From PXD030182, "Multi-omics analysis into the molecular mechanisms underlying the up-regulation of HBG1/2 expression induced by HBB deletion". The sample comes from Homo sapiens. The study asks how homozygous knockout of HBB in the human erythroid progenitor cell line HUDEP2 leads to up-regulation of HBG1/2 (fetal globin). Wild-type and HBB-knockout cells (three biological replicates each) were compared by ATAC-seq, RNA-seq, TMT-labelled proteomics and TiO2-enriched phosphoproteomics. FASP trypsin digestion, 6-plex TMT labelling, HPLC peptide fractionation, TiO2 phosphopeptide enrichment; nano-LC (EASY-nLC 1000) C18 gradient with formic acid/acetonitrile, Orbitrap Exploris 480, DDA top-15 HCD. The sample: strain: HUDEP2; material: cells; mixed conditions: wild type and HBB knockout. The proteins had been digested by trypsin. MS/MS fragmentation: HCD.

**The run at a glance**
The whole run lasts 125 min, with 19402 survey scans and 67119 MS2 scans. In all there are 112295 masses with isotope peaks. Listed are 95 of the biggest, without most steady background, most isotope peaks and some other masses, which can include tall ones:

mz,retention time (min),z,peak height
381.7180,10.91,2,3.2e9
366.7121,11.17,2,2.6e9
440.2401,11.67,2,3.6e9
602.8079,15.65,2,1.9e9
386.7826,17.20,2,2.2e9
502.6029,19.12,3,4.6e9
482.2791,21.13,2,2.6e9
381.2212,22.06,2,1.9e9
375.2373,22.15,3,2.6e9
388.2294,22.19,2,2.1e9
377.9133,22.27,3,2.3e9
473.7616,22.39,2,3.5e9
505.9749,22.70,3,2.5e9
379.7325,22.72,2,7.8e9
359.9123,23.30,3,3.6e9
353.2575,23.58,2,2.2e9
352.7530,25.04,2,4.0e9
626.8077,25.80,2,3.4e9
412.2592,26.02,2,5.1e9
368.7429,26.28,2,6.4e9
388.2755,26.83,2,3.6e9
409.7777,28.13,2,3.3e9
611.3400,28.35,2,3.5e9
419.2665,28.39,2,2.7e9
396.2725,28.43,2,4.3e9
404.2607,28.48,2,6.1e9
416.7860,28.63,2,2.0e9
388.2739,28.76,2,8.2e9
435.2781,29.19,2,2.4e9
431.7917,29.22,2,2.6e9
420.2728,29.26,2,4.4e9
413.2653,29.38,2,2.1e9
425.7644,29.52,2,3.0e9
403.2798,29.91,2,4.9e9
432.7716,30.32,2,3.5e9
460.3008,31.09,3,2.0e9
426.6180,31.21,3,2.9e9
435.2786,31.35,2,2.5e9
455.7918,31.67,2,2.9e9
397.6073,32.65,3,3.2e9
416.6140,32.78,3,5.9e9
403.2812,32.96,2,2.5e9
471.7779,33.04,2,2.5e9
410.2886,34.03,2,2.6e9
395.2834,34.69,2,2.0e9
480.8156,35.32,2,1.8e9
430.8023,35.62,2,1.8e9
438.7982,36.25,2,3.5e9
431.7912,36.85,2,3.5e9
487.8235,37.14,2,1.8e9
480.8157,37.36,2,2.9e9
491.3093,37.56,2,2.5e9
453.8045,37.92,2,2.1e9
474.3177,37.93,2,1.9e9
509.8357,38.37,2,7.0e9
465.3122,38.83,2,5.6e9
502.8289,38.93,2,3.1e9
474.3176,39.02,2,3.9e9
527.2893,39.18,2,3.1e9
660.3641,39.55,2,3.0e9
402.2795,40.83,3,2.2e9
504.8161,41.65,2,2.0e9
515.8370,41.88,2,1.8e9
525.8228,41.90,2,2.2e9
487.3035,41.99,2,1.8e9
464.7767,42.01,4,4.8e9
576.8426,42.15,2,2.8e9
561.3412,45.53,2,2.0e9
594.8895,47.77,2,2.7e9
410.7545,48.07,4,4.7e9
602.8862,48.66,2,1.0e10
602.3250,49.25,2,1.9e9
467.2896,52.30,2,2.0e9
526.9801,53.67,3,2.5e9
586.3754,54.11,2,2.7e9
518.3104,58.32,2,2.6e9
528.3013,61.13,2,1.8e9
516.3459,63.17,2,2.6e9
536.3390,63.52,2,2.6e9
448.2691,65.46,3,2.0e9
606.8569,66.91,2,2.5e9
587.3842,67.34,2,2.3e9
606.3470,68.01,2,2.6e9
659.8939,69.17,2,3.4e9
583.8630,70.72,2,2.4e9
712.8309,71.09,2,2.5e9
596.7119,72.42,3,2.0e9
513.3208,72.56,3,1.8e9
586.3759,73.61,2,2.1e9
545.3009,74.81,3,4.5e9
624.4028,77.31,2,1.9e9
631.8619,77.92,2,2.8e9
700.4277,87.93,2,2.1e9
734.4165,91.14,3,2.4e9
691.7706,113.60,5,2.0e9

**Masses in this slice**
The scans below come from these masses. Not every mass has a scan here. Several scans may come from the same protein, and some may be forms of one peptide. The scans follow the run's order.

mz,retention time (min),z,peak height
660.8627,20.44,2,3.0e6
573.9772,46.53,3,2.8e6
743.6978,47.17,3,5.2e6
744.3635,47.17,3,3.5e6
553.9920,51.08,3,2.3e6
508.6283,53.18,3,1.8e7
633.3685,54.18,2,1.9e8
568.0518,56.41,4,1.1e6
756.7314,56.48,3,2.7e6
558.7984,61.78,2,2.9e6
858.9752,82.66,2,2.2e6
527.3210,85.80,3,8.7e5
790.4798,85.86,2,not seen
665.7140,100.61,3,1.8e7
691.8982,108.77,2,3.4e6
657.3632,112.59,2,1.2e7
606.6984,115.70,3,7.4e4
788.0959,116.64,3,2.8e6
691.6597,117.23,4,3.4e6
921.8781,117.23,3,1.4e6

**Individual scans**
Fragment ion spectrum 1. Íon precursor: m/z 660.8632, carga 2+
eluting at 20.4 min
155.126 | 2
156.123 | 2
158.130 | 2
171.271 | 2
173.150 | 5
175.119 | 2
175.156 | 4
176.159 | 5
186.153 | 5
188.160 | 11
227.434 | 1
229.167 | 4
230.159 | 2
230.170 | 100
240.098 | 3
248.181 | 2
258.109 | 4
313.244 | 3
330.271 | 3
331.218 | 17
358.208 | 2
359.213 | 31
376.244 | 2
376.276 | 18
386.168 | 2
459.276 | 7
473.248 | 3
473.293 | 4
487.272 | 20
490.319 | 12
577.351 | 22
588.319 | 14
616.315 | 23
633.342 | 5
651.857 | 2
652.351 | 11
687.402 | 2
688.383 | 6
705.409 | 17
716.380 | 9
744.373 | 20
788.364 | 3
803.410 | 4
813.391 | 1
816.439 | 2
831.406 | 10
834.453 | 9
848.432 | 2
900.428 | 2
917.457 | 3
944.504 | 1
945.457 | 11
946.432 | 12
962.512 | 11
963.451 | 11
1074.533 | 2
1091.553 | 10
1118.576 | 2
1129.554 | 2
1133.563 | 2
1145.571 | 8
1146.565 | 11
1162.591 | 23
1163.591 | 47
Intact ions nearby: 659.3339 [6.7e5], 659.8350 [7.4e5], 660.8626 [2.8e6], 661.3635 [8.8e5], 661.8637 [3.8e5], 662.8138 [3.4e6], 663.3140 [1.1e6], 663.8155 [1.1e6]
Best candidate: (tmt)-EQEQSNK(tmt)
Match confidence: 0.99
Assigned peaks:
- 230.170: cleaved tag
- 359.213: b1
- 616.315: b3
- 577.351: y3
- 744.373: b4
- 487.272: b2
- 376.276: y1
- 331.218: a1
- 705.409: y4
- 588.319: a3
- 490.319: y2
- 652.351: parent-NH3^2
- 945.457: b6
- 962.512: y6
- 831.406: b5
- 716.380: a4
- 834.453: y5
- 459.276: a2
- 688.383: y4-NH3
- 803.410: a5
- 473.293: y2-NH3
- 258.109: int QE
- 473.248: y6-NH3^2
- 240.098: int QE-H2O
- 917.457: a6
- 687.402: y4-H2O
- 816.439: y5-H2O
- 651.857: parent-H2O^2
- 386.168: int QEQ
- 813.391: b5-H2O
- 944.504: y6-H2O

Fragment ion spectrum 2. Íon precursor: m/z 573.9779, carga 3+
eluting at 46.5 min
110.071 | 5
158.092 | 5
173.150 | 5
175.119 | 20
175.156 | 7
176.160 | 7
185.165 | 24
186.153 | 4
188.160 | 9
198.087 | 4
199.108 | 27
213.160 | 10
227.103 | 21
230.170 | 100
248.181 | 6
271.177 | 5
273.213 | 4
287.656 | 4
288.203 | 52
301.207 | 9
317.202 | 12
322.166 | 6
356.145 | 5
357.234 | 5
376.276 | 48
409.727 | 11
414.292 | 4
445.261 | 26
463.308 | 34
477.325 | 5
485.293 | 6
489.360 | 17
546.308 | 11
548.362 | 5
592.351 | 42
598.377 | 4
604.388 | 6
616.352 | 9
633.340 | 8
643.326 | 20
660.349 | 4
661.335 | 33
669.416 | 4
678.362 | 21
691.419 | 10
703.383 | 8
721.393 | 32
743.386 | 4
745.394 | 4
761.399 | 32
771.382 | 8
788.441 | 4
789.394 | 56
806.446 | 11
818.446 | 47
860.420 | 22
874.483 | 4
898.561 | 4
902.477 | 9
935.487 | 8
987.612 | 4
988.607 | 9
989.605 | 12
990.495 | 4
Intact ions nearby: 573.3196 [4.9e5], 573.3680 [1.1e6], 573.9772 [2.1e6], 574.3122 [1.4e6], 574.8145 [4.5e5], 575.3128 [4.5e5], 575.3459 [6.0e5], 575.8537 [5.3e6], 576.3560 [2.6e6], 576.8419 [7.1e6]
Best candidate: (tmt)-SQESQLPEESK(tmt)
Match confidence: 0.99
Assigned peaks:
- 230.170: cleaved tag
- 789.394: b5
- 376.276: y1
- 818.446: y5
- 592.351: y3
- 463.308: y2
- 661.335: b4
- 761.399: a5
- 721.393: y4
- 199.108: int PE-CO
- 445.261: b2
- 227.103: int PE
- 643.326: b4-H2O
- 317.202: b1
- 546.308: a3
- 409.727: y5^2
- 902.477: b6
- 771.382: b5-H2O
- 633.340: a4
- 703.383: y4-H2O
- 356.145: int PEE
- 874.483: a6

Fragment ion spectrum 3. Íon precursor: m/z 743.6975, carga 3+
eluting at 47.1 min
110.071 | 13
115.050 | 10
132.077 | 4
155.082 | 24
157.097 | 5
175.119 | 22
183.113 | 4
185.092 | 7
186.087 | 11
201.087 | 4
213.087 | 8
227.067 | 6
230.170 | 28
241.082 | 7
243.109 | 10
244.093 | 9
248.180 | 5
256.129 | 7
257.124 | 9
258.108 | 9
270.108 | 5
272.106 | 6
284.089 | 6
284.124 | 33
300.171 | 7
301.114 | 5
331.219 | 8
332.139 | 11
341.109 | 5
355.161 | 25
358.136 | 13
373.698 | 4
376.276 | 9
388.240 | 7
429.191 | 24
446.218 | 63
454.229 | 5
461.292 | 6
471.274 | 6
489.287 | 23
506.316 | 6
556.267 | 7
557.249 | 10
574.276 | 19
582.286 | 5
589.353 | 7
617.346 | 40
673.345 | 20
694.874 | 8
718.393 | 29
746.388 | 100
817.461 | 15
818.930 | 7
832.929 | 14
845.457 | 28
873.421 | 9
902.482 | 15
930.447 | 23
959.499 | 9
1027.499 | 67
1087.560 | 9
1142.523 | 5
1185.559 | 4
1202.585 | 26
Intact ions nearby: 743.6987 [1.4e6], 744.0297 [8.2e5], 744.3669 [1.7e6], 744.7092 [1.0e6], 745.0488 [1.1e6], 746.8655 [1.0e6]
Best candidate: [+229.1629]-TGTQEVGGQDPGEAVQPC[+71.0371]R
Match confidence: 0.90
Assigned peaks:
- 746.388: b5
- 1027.499: y9
- 446.218: y3
- 617.346: b4
- 284.124: int PGE
- 718.393: a5
- 845.457: b6
- 230.170: cleaved tag
- 1202.585: b10
- 355.161: int PGEA
- 429.191: y3-NH3
- 155.082: int PG
- 930.447: y8
- 489.287: b3
- 175.119: y1
- 673.345: y5
- 574.276: y4
- 902.482: b7
- 817.461: a6
- 358.136: int GGQD
- 186.087: int GQ
- 332.139: y2-NH3
- 557.249: y4-NH3
- 243.109: int GGQ
- 115.050: int GG
- 959.499: b8
- 258.108: int QE
- 873.421: y7
- 244.093: int QD
- 1087.560: b9
- 213.087: int DP
- 331.219: b1
- 556.267: y4-H2O
- 185.092: int DP-CO
- 388.240: b2
- 589.353: a4
- 461.292: a3
- 471.274: b3-H2O
- 272.106: int PC[+71.0371]
- 1142.523: y10
- 582.286: int PGEAVQ
- 301.114: int GQD
- 454.229: int PGEAV
- 270.108: int DPG
- 157.097: int VG
- 1185.559: b10-NH3
- 201.087: int EA

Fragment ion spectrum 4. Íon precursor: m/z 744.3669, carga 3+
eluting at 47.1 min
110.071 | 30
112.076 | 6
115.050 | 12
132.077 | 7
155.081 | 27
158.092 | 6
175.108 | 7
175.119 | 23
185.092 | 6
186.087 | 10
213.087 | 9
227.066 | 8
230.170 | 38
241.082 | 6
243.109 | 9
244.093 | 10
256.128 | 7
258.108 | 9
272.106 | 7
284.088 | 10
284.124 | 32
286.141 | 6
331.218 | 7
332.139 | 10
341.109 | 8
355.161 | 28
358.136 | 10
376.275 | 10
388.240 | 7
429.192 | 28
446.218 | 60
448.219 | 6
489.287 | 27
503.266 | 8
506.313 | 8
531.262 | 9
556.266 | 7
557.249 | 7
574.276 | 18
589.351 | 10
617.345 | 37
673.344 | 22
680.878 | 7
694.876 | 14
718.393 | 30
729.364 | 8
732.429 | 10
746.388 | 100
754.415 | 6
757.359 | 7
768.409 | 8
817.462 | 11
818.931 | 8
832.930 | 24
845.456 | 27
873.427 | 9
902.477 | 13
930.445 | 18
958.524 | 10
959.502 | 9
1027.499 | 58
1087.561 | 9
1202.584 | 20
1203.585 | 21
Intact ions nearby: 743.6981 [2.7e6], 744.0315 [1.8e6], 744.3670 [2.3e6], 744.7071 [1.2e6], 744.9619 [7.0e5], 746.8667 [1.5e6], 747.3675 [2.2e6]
Best candidate: [+229.1629]-TGTQEVGGQDPGEAVQPC[+71.0371]R with an M+2 precursor
Match confidence: 0.90
Assigned peaks:
- 746.388: b5
- 446.218: y3
- 1027.499: y9
- 230.170: cleaved tag
- 617.345: b4
- 284.124: int PGE
- 718.393: a5
- 429.192: y3-NH3
- 355.161: int PGEA
- 845.456: b6
- 489.287: b3
- 155.081: int PG
- 175.119: y1
- 673.344: y5
- 1203.585: b10 13C
- 1202.584: b10
- 930.445: y8
- 574.276: y4
- 902.477: b7
- 115.050: int GG
- 817.462: a6
- 332.139: y2-NH3
- 186.087: int GQ
- 589.351: a4
- 244.093: int QD
- 358.136: int GGQD
- 959.502: b8
- 213.087: int DP
- 873.427: y7
- 258.108: int QE
- 243.109: int GGQ
- 1087.561: b9
- 729.364: b5-NH3
- 557.249: y4-NH3
- 388.240: b2
- 272.106: int PC[+71.0371]
- 331.218: b1
- 556.266: y4-H2O
- 185.092: int DP-CO
- 158.092: y1-NH3
- 286.141: int EVG

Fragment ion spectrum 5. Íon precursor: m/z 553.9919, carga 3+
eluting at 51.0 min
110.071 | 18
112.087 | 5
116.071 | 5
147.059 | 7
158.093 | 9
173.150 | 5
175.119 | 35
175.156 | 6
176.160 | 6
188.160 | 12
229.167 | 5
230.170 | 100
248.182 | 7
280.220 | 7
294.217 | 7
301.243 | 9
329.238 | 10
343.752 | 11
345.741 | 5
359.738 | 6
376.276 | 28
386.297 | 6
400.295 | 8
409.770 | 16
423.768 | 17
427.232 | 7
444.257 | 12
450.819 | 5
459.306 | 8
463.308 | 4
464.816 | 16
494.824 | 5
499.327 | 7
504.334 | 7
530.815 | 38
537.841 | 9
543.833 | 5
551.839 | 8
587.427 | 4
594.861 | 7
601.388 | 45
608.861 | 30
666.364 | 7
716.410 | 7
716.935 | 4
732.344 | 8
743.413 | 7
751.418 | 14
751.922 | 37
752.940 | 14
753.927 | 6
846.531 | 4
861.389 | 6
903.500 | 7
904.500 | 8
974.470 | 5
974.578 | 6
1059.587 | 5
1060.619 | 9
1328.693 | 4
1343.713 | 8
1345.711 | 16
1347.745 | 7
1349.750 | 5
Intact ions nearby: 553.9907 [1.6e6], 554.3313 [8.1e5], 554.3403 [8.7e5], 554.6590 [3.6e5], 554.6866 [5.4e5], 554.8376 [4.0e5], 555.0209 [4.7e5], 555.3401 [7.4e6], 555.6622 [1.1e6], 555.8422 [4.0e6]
Best candidate: [+229.1629]-VK[+229.1629]LEC[+71.0371]NPTAR
Match confidence: 0.90
Assigned peaks:
- 230.170: cleaved tag
- 175.119: y1
- 608.861: b6^2
- 464.816: b4^2
- 444.257: y4
- 343.752: b2^2
- 329.238: b1
- 158.093: y1-NH3
- 301.243: a1
- 732.344: y6
- 551.839: b5^2
- 400.295: b3^2
- 427.232: y4-NH3
- 666.364: y9^2
- 861.389: y7
- 112.087: immonium R-NH3
- 974.470: y8

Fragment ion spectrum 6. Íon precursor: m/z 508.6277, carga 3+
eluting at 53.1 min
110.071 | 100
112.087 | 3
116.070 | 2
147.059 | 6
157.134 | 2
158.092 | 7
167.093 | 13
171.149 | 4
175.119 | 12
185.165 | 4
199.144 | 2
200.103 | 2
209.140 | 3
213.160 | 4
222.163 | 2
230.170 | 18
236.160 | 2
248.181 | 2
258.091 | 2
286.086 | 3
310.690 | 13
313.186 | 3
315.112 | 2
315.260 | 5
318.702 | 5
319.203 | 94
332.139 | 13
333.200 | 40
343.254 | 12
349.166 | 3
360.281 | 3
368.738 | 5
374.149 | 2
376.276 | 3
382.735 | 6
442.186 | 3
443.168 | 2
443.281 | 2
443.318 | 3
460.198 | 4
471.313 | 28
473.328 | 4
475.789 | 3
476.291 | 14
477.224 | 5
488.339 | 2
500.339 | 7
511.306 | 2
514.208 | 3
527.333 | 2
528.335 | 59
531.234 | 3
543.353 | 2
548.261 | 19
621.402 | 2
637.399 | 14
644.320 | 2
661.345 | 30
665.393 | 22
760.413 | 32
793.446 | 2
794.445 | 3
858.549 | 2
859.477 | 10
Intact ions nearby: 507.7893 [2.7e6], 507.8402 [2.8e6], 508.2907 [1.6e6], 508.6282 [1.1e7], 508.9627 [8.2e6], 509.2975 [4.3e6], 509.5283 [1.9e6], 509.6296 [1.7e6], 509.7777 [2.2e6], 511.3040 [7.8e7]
Best candidate: [+229.1629]-LQGHVVLAQC[+71.0371]R
Match confidence: 0.90
Assigned peaks:
- 110.071: immonium H
- 528.335: b3
- 333.200: b4^2
- 760.413: y6
- 661.345: y5
- 471.313: b2
- 665.393: b4
- 548.261: y4
- 230.170: cleaved tag
- 637.399: a4
- 332.139: y2-NH3
- 175.119: y1
- 343.254: b1
- 859.477: y7
- 158.092: y1-NH3
- 500.339: a3
- 382.735: b5^2
- 315.260: a1
- 477.224: y3
- 213.160: int VL
- 171.149: int VV-CO
- 185.165: int VL-CO
- 460.198: y3-NH3
- 349.166: y2
- 112.087: immonium R-NH3
- 313.186: int LAQ
- 531.234: y4-NH3
- 443.318: a2
- 200.103: int AQ
- 644.320: y5-NH3
- 199.144: int VV
- 374.149: int AQC[+71.0371]
- 511.306: b3-NH3

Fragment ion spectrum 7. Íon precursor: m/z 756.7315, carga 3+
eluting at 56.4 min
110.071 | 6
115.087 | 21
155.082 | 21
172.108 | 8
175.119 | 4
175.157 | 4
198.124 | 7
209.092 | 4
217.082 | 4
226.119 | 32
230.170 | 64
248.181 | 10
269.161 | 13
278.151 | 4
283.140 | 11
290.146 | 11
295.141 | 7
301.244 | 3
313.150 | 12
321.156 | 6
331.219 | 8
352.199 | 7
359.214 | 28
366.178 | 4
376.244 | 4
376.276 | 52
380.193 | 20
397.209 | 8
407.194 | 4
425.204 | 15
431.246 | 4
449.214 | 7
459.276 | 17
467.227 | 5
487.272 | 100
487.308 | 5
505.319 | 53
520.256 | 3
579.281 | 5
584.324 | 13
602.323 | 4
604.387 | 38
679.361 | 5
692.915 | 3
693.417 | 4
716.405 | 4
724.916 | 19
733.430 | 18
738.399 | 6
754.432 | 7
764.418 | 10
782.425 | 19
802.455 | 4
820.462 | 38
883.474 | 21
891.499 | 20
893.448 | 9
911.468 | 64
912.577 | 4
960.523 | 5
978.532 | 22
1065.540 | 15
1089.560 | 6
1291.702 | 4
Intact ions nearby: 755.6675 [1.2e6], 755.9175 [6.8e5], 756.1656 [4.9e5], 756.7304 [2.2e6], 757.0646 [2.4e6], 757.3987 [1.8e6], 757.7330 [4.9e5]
Best candidate: (tmt)-EQPPTEPGPQSASEVEK(tmt)
Match confidence: 0.99
Assigned peaks:
- 487.272: b2
- 230.170: cleaved tag
- 911.468: b6
- 505.319: y2
- 376.276: y1
- 604.387: y3
- 820.462: y5
- 226.119: int QP
- 359.214: b1
- 978.532: y7
- 155.082: int PG
- 883.474: a6
- 891.499: y6
- 380.193: int PGPQ
- 782.425: b5
- 733.430: y4
- 459.276: a2
- 1065.540: b8
- 425.204: int PPTE
- 584.324: b3
- 313.150: int PQS
- 283.140: int GPQ
- 764.418: b5-H2O
- 331.219: a1
- 295.141: int PQS-H2O
- 754.432: a5
- 198.124: int QP-CO
- 1089.560: y8-NH3
- 487.308: y2-H2O
- 579.281: int PPTEPG
- 960.523: y7-H2O
- 679.361: y11^2
- 467.227: int PGPQS
- 716.405: y4-NH3
- 217.082: int SE
- 802.455: y5-H2O
- 602.323: y9^2

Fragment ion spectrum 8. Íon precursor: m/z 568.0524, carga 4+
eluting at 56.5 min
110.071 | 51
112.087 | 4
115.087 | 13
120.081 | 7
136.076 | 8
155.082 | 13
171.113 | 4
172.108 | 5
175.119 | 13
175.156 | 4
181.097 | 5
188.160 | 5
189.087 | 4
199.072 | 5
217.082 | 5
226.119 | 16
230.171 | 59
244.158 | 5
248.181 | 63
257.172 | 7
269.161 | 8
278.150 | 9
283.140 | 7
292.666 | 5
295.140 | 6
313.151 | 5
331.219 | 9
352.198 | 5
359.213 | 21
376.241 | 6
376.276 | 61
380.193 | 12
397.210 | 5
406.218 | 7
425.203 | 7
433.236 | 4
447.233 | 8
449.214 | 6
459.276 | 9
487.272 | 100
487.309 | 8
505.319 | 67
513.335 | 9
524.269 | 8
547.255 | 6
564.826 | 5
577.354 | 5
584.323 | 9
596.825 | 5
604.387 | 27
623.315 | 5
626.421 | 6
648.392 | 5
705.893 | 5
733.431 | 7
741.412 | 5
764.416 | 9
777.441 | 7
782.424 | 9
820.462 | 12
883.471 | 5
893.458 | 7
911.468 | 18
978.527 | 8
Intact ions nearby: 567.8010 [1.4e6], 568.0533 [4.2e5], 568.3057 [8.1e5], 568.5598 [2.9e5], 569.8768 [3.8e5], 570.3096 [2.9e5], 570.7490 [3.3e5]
Best candidate: (tmt)-EQPPTEPGPQSASEVEK(tmt) with an M+1 precursor
Match confidence: 0.99
Assigned peaks:
- 487.272: b2
- 505.319: y2
- 376.276: y1
- 230.171: cleaved tag
- 604.387: y3
- 359.213: b1
- 911.468: b6
- 226.119: int QP
- 155.082: int PG
- 820.462: y5
- 380.193: int PGPQ
- 459.276: a2
- 782.424: b5
- 764.416: b5-H2O
- 331.219: a1
- 584.323: b3
- 487.309: y2-H2O
- 978.527: y7
- 425.203: int PPTE
- 733.431: y4
- 893.458: b6-H2O
- 283.140: int GPQ
- 295.140: int PQS-H2O
- 217.082: int SE
- 199.072: int SE-H2O
- 883.471: a6
- 313.151: int PQS
- 244.158: y2-H2O^2
- 189.087: int SE-CO

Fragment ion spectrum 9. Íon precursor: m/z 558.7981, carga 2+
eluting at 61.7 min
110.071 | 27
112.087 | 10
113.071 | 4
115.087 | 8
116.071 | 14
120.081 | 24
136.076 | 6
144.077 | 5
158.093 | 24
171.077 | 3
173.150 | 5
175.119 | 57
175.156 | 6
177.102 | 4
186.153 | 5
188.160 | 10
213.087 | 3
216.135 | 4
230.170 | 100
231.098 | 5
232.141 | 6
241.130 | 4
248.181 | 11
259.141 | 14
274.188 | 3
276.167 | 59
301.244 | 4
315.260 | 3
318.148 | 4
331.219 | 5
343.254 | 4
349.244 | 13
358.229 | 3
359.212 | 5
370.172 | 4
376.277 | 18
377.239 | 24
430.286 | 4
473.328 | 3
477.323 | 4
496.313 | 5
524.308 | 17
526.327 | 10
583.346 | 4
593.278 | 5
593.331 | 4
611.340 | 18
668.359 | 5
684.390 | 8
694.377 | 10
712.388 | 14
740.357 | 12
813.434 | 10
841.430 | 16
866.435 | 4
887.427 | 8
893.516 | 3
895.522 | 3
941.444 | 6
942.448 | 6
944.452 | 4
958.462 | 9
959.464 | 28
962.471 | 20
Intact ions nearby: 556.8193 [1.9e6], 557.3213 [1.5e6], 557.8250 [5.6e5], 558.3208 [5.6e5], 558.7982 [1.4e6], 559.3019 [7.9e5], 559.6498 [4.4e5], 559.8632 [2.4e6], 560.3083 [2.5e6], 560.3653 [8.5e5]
Best candidate: (tmt)-FFSTETR
Match confidence: 0.99
Assigned peaks:
- 230.170: cleaved tag
- 276.167: y2
- 175.119: y1
- 158.093: y1-NH3
- 377.239: b1
- 120.081: immonium F
- 611.340: b3
- 524.308: b2
- 841.430: b5
- 259.141: y2-NH3
- 712.388: b4
- 349.244: a1
- 740.357: y6
- 112.087: immonium R-NH3
- 694.377: b4-H2O
- 813.434: a5
- 684.390: a4
- 496.313: a2
- 231.098: int TE
- 593.331: b3-H2O
- 583.346: a3
- 213.087: int TE-H2O

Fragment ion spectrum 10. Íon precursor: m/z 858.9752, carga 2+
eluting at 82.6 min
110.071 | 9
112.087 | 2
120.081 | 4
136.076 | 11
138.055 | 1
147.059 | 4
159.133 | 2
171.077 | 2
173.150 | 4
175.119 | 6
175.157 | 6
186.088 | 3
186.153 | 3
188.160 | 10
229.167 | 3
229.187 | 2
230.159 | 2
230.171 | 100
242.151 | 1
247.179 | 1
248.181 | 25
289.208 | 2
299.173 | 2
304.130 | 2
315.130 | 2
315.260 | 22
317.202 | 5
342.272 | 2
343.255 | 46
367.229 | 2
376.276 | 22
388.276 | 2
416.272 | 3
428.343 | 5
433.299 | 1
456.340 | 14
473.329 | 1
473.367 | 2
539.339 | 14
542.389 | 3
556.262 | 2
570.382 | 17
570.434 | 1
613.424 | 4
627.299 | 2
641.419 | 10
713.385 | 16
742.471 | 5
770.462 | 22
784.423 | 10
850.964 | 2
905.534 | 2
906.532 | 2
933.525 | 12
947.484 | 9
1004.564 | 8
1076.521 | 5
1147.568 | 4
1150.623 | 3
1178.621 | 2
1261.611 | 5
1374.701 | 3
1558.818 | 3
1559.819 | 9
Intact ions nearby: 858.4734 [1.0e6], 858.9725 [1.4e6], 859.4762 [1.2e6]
Best candidate: [+229.1629]-LINAEYAC[+71.0371]YK[+229.1629]
Match confidence: 0.90
Assigned peaks:
- 230.171: cleaved tag
- 343.255: b1
- 376.276: y1
- 770.462: b5
- 315.260: a1
- 570.382: b3
- 713.385: y3
- 539.339: y2
- 456.340: b2
- 933.525: b6
- 136.076: immonium Y
- 641.419: b4
- 784.423: y4
- 947.484: y5
- 1004.564: b7
- 742.471: a5
- 1261.611: y8
- 428.343: a2
- 1076.521: y6
- 1147.568: y7
- 613.424: a4
- 542.389: a3
- 1374.701: y9
- 186.088: int NA
- 315.130: int NAE
- 906.532: a6 13C
- 905.534: a6
- 299.173: int INA

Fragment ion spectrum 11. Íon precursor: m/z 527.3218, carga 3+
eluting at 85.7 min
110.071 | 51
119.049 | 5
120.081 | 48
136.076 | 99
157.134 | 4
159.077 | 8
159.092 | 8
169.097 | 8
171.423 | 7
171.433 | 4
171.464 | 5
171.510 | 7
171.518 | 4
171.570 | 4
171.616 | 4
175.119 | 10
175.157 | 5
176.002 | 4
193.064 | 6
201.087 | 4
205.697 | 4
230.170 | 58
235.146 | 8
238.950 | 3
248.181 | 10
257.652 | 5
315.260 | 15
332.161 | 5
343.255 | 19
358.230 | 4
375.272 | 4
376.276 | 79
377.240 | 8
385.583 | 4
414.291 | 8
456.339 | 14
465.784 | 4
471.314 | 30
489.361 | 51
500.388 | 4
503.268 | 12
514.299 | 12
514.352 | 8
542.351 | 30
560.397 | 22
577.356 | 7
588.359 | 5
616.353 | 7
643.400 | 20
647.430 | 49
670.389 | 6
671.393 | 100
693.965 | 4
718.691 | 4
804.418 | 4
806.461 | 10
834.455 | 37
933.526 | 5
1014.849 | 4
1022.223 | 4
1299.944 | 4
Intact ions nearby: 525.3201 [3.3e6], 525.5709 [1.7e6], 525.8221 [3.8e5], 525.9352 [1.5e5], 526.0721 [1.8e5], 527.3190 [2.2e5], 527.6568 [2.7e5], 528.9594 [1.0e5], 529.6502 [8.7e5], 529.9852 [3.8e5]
Best candidate: (tmt)-IQAEYVSALK(tmt)
Match confidence: 0.99
Assigned peaks:
- 671.393: b4
- 136.076: immonium Y
- 376.276: y1
- 230.170: cleaved tag
- 489.361: y2
- 647.430: y4
- 834.455: b5
- 542.351: b3
- 471.314: b2
- 560.397: y3
- 643.400: a4
- 343.255: b1
- 315.260: a1
- 806.461: a5
- 514.352: a3
- 159.077: int SA
- 933.526: b6
- 201.087: int AE

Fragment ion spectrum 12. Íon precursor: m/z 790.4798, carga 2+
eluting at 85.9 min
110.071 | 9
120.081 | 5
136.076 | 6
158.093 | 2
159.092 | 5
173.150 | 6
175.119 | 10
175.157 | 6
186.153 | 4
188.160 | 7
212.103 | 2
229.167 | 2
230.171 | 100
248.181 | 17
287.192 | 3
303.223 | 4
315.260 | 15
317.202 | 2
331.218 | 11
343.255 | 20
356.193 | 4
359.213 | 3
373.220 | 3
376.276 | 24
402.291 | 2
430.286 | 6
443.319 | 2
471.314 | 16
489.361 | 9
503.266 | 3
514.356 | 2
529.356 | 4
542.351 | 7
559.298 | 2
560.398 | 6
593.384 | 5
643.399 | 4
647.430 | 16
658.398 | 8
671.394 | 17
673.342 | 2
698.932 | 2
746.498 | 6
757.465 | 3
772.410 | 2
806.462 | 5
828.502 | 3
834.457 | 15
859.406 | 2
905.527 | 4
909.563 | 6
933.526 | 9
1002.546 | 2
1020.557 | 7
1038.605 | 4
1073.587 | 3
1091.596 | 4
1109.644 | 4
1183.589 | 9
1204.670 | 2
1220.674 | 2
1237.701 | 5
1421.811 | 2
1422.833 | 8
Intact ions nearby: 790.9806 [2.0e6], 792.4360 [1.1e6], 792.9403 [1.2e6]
The same neutral mass as scan 11, in a different charge state and at about the same time. Shared peaks include scan 11's b3, b4, b5, b6, y1, y2, y3 and y4.
Best candidate: (tmt)-IQAEYVSALK(tmt)
Match confidence: 0.99
Assigned peaks:
- 230.171: cleaved tag
- 376.276: y1
- 343.255: b1
- 671.394: b4
- 647.430: y4
- 471.314: b2
- 315.260: a1
- 834.457: b5
- 489.361: y2
- 933.526: b6
- 1020.557: b7
- 542.351: b3
- 136.076: immonium Y
- 560.398: y3
- 909.563: y6
- 746.498: y5
- 1237.701: y9
- 806.462: a5
- 1091.596: b8
- 1109.644: y8
- 643.399: a4
- 1038.605: y7
- 905.527: a6
- 1073.587: b8-H2O
- 514.356: a3
- 443.319: a2
- 1220.674: y9-NH3
- 1204.670: b9
- 1002.546: b7-H2O

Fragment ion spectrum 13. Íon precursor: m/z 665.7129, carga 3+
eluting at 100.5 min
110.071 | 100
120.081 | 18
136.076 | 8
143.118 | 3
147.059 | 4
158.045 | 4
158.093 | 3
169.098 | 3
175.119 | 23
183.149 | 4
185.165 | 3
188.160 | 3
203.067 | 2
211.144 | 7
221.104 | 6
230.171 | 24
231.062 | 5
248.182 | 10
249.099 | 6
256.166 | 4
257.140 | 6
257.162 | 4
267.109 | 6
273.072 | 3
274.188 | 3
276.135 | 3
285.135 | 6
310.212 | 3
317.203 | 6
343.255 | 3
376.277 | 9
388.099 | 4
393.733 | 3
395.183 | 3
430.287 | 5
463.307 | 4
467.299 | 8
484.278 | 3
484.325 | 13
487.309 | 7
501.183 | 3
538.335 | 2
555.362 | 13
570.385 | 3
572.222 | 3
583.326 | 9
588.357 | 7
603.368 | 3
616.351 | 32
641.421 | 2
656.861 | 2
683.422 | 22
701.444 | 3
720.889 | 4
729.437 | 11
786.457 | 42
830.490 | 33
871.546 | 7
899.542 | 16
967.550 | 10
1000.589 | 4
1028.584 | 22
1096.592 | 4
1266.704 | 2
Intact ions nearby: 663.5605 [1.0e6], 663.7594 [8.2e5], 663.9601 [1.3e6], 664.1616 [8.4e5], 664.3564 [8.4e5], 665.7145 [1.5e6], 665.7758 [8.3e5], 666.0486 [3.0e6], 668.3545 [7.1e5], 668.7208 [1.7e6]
Best candidate: (tmt)-SLGELGLEHFQAPLVR
Match confidence: 0.99
Assigned peaks:
- 110.071: immonium H
- 786.457: b6
- 830.490: y7
- 616.351: b4
- 230.171: cleaved tag
- 175.119: y1
- 1028.584: b8
- 683.422: y6
- 120.081: immonium F
- 899.542: b7
- 555.362: y5
- 484.325: y4
- 729.437: b5
- 967.550: y8
- 583.326: b9^2
- 467.299: y4-NH3
- 487.309: b3
- 871.546: a7
- 211.144: int PL
- 588.357: a4
- 267.109: int EH
- 317.203: b1
- 285.135: int HF
- 249.099: int EH-H2O
- 257.140: int HF-CO
- 430.287: b2
- 183.149: int PL-CO
- 1000.589: a8
- 1096.592: y9
- 720.889: b11^2
- 257.162: y2-NH3
- 484.278: y8^2
- 701.444: a5
- 158.093: y1-NH3
- 274.188: y2
- 310.212: int PLV
- 169.098: int AP
- 276.135: int FQ
- 538.335: y5-NH3
- 656.861: b10^2
- 1266.704: y11

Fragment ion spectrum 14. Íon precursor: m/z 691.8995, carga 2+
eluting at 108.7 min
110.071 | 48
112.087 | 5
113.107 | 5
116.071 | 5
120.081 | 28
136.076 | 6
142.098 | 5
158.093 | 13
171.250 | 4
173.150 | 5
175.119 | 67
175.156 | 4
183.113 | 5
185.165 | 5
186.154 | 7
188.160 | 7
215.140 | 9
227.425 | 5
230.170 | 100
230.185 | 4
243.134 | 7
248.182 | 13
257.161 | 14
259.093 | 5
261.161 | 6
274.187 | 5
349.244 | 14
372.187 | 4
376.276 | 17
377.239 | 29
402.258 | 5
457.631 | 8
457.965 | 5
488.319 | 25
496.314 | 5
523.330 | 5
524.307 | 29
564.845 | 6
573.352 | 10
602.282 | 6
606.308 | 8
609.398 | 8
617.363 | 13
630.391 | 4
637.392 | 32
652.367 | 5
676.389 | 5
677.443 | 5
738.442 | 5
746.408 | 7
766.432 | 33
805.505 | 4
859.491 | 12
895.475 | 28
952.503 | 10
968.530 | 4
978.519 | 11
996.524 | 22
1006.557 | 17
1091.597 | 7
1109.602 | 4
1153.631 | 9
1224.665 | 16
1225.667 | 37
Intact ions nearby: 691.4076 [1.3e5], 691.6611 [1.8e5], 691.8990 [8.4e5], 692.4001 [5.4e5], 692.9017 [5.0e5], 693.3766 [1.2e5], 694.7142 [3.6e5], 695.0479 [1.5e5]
Best candidate: (tmt)-FFLEETLVR
Match confidence: 0.99
Assigned peaks:
- 230.170: cleaved tag
- 175.119: y1
- 766.432: b4
- 637.392: b3
- 524.307: b2
- 377.239: b1
- 895.475: b5
- 120.081: immonium F
- 488.319: y4
- 996.524: b6
- 1006.557: y8
- 349.244: a1
- 257.161: y2-NH3
- 617.363: y5
- 158.093: y1-NH3
- 859.491: y7
- 978.519: b6-H2O
- 215.140: int TL
- 609.398: a3
- 746.408: y6
- 243.134: int LE
- 1091.597: b7-H2O
- 261.161: int FL
- 112.087: immonium R-NH3
- 274.187: y2
- 259.093: int EE
- 738.442: a4
- 496.314: a2
- 1109.602: b7
- 968.530: a6

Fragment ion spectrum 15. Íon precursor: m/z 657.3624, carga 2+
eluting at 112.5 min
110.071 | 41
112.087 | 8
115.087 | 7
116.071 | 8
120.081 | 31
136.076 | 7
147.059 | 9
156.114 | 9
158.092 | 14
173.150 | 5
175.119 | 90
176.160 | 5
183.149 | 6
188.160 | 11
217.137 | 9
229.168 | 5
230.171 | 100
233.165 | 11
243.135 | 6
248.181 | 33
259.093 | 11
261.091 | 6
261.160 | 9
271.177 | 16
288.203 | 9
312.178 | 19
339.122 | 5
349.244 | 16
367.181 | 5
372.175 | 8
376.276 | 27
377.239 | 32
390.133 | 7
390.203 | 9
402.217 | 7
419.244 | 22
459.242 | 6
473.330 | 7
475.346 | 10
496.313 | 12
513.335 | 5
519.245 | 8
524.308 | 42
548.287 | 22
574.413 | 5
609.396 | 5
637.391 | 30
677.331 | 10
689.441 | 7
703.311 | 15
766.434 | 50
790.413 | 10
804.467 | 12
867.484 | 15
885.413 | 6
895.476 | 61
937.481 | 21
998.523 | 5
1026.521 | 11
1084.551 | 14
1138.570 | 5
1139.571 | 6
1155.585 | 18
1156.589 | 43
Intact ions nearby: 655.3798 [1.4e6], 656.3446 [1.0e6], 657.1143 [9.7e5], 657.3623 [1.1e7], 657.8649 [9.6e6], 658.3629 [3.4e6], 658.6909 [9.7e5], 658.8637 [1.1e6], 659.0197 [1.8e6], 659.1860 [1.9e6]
Best candidate: (tmt)-FFIEEMIR
Match confidence: 0.99
Assigned peaks:
- 230.171: cleaved tag
- 175.119: y1
- 895.476: b5
- 766.434: b4
- 524.308: b2
- 377.239: b1
- 120.081: immonium F
- 637.391: b3
- 419.244: y3
- 548.287: y4
- 937.481: y7
- 349.244: a1
- 271.177: y2-NH3
- 867.484: a5
- 158.092: y1-NH3
- 496.313: a2
- 233.165: int FI-CO
- 1026.521: b6
- 259.093: int EE
- 790.413: y6
- 677.331: y5
- 390.203: int FIE
- 288.203: y2
- 261.160: int FI
- 372.175: int IEE
- 112.087: immonium R-NH3
- 519.245: int FIEE
- 402.217: y3-NH3
- 390.133: int EEM
- 243.135: int IE
- 261.091: int EM
- 609.396: a3
- 998.523: a6

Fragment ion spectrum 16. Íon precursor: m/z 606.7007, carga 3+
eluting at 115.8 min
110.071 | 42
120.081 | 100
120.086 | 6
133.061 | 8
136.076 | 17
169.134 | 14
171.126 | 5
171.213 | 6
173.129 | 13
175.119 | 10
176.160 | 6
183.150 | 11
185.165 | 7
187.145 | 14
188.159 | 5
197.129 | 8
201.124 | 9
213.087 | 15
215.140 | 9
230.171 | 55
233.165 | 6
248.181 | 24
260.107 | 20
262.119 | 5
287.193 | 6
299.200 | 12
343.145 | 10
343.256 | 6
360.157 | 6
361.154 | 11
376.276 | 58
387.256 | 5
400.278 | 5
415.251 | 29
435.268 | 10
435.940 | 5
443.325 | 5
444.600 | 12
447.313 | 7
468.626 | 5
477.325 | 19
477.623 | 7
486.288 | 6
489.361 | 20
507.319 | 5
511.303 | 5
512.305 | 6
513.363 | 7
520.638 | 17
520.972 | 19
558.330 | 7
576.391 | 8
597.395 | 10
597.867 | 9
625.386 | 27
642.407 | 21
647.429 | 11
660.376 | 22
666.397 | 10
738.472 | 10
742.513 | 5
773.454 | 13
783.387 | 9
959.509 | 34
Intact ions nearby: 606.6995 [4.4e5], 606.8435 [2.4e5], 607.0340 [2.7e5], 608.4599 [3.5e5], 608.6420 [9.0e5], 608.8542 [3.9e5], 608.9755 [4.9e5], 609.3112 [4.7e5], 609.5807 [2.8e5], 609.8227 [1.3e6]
Best candidate: (tmt)-GIIEMADLVAVTK(tmt)
Match confidence: 0.99
Assigned peaks:
- 376.276: y1
- 230.171: cleaved tag
- 959.509: b7
- 642.407: b4
- 477.325: y2
- 773.454: b5
- 647.429: y4
- 576.391: y3
- 513.363: b3
- 287.193: b1
- 511.303: y12^3
- 400.278: b2

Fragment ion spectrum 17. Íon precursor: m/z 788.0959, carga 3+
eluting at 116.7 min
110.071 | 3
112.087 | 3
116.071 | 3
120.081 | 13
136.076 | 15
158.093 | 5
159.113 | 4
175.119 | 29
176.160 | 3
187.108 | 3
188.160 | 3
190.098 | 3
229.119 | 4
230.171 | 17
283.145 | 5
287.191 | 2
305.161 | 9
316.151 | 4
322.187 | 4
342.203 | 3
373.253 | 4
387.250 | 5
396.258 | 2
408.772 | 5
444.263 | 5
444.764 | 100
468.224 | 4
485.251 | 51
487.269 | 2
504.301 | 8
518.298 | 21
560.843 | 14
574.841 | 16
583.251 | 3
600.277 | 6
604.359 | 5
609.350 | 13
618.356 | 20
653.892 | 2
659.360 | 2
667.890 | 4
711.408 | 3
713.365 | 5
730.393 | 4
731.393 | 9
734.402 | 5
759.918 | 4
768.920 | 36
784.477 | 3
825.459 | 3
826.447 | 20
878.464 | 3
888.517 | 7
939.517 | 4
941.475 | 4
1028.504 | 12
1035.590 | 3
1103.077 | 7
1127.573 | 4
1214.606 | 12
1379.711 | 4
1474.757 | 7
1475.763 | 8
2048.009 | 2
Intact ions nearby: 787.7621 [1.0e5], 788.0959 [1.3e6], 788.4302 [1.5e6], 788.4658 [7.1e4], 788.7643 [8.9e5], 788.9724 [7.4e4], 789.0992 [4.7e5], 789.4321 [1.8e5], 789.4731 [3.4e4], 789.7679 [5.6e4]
Best candidate: (tmt)-GK(tmt)EDFLSVSDIIDYFR
Match confidence: 0.99
Assigned peaks:
- 444.764: b4^2
- 485.251: y3
- 768.920: b10^2
- 175.119: y1
- 518.298: b5^2
- 826.447: y6
- 618.356: b7^2
- 230.171: cleaved tag
- 574.841: b6^2
- 136.076: immonium Y
- 609.350: b7-H2O^2
- 120.081: immonium F
- 1214.606: y10
- 1028.504: y8
- 305.161: y2-NH3
- 1475.763: y12 13C
- 1474.757: y12
- 888.517: b4
- 600.277: y4
- 713.365: y5
- 158.093: y1-NH3
- 387.250: b3^2
- 941.475: y7
- 1127.573: y9
- 322.187: y2
- 316.151: int SDI
- 759.918: b10-H2O^2
- 667.890: b8^2
- 468.224: y3-NH3
- 159.113: int SV-CO
- 939.517: b13^2
- 229.119: int DI
- 825.459: b11^2
- 583.251: y4-NH3
- 187.108: int SV
- 1035.590: b5
- 342.203: int DII
- 112.087: immonium R-NH3
- 711.408: b9^2
- 287.191: b1

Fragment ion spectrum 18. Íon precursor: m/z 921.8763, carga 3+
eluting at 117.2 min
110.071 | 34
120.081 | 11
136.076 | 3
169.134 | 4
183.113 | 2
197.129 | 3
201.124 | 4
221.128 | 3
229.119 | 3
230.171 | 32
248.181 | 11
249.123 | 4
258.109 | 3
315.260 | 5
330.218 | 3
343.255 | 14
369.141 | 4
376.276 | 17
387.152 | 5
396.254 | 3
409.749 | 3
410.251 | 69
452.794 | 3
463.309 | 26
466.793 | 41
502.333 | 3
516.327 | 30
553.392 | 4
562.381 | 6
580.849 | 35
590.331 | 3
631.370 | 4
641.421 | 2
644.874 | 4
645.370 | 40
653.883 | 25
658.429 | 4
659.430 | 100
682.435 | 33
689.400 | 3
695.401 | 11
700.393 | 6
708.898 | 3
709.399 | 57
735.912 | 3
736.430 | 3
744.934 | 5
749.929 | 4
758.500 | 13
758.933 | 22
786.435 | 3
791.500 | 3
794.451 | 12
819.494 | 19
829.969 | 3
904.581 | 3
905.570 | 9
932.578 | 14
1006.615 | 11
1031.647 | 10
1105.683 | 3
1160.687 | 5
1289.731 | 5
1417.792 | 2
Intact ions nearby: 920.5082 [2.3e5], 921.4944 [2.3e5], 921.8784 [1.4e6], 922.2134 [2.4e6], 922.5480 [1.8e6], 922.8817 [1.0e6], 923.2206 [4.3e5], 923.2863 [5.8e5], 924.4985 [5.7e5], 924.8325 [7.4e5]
Best candidate: (tmt)-LPLEHLVEEQVAAVTFVPVSK(tmt)
Match confidence: 0.99
Assigned peaks:
- 659.430: y4
- 410.251: b5^2
- 709.399: b10^2
- 466.793: b6^2
- 645.370: b9^2
- 580.849: b8^2
- 110.071: immonium H
- 682.435: b4
- 230.171: cleaved tag
- 516.327: b7^2
- 463.309: y2
- 758.933: b11^2
- 819.494: b5
- 376.276: y1
- 343.255: b1
- 932.578: b6
- 758.500: y5
- 794.451: b12^2
- 1006.615: y7
- 120.081: immonium F
- 1031.647: b7
- 905.570: y6
- 700.393: b10-H2O^2
- 562.381: y3
- 387.152: int EEQ
- 1289.731: b9
- 315.260: a1
- 1160.687: b8
- 553.392: b3
- 249.123: int TF
- 169.134: int VP-CO
- 369.141: int EEQ-H2O
- 749.929: b11-H2O^2
- 201.124: int VT
- 258.109: int EQ
- 221.128: int TF-CO
- 829.969: b13^2
- 197.129: int VP
- 1105.683: y8
- 791.500: a5
- 590.331: int PLEHL
- 229.119: int VE
- 904.581: a6
- 330.218: y4^2
- 689.400: int PLEHLV
- 1417.792: b10
- 183.113: int VT-H2O
- 641.421: y4-H2O

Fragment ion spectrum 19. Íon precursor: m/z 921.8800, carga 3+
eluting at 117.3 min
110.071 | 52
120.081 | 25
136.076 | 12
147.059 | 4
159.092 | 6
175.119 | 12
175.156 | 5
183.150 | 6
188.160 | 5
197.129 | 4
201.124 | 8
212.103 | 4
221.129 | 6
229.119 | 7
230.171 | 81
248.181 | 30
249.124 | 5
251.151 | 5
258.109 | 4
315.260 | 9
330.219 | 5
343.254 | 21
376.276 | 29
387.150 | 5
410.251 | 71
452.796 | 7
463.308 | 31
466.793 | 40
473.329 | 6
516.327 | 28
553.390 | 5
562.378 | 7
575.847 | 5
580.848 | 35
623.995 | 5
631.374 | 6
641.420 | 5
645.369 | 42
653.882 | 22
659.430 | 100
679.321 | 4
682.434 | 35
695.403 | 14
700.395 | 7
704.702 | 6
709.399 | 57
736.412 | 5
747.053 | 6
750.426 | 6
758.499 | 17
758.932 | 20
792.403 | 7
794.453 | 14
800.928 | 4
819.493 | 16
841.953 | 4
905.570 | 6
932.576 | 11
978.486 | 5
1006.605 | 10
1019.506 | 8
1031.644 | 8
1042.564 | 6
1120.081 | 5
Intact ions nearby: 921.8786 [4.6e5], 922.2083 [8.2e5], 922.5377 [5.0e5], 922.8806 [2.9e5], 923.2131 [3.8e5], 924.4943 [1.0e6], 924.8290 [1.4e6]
The same precursor as scan 18 and at about the same time. The peaks in common include that scan's b12^2, y1, y2, y3, y4, y4^2, y5 and y6.
Best candidate: (tmt)-LPLEHLVEEQVAAVTFVPVSK(tmt)
Match confidence: 0.90
Assigned peaks:
- 659.430: y4
- 230.171: cleaved tag
- 410.251: b5^2
- 709.399: b10^2
- 110.071: immonium H
- 645.369: b9^2
- 466.793: b6^2
- 682.434: b4
- 580.848: b8^2
- 463.308: y2
- 376.276: y1
- 516.327: b7^2
- 120.081: immonium F
- 343.254: b1
- 758.932: b11^2
- 758.499: y5
- 819.493: b5
- 794.453: b12^2
- 932.576: b6
- 315.260: a1
- 1031.644: b7
- 201.124: int VT
- 700.395: b10-H2O^2
- 562.378: y3
- 229.119: int VE
- 905.570: y6
- 750.426: b11-NH3^2
- 221.129: int TF-CO
- 553.390: b3
- 251.151: int HL
- 249.124: int TF
- 387.150: int EEQ
- 641.420: y4-H2O
- 330.219: y4^2
- 197.129: int VP
- 258.109: int EQ

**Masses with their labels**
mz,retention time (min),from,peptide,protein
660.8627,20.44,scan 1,(tmt)-EQEQSNK(tmt),MMAA
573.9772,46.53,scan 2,(tmt)-SQESQLPEESK(tmt),BAP1
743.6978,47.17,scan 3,[+229.1629]-TGTQEVGGQDPGEAVQPC[+71.0371]R,OGFR
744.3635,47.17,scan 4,[+229.1629]-TGTQEVGGQDPGEAVQPC[+71.0371]R with an M+2 precursor,OGFR
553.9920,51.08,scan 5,[+229.1629]-VK[+229.1629]LEC[+71.0371]NPTAR,RAP1GAP
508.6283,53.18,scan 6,[+229.1629]-LQGHVVLAQC[+71.0371]R,SCLY
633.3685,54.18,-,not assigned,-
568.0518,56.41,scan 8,(tmt)-EQPPTEPGPQSASEVEK(tmt) with an M+1 precursor,OGFR
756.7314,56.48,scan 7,(tmt)-EQPPTEPGPQSASEVEK(tmt),OGFR
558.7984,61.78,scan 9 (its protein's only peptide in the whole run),(tmt)-FFSTETR,PAFAH2 (rests on one peptide)
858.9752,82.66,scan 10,[+229.1629]-LINAEYAC[+71.0371]YK[+229.1629],RAP1GAP
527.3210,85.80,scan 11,(tmt)-IQAEYVSALK(tmt),MMAA
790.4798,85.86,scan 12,(tmt)-IQAEYVSALK(tmt),MMAA
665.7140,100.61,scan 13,(tmt)-SLGELGLEHFQAPLVR,OGFR
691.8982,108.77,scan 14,(tmt)-FFLEETLVR,OGFR
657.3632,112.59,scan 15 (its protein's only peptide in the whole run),(tmt)-FFIEEMIR,GALE (rests on one peptide)
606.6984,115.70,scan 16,(tmt)-GIIEMADLVAVTK(tmt),MMAA
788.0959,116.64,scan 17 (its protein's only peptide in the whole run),(tmt)-GK(tmt)EDFLSVSDIIDYFR,LCP2 (rests on one peptide)
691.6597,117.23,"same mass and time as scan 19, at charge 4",(tmt)-LPLEHLVEEQVAAVTFVPVSK(tmt),SCLY
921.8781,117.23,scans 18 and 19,(tmt)-LPLEHLVEEQVAAVTFVPVSK(tmt),SCLY

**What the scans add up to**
- Scans 1, 11, 12 and 16: 3 peptides of Methylmalonic aciduria type A protein, mitochondrial (MMAA, Q8IVH4). These scans cover residues 132-138, 278-290 and 302-311 of its 418 residues.
- Scans 3, 4, 7, 8, 13 and 14: 4 peptides of Opioid growth factor receptor (OGFR, Q9NZT2). These scans cover residues 219-243, 393-409 and 426-444 of its 677 residues.
- Scans 5 and 10: 2 peptides of Rap1 GTPase-activating protein 1 (RAP1GAP, P47736). These scans cover residues 79-88 and 369-378 of its 663 residues.
- Scans 6, 18 and 19: 2 peptides of Selenocysteine lyase (SCLY, Q96I15). These scans cover residues 150-170 and 368-378 of its 445 residues.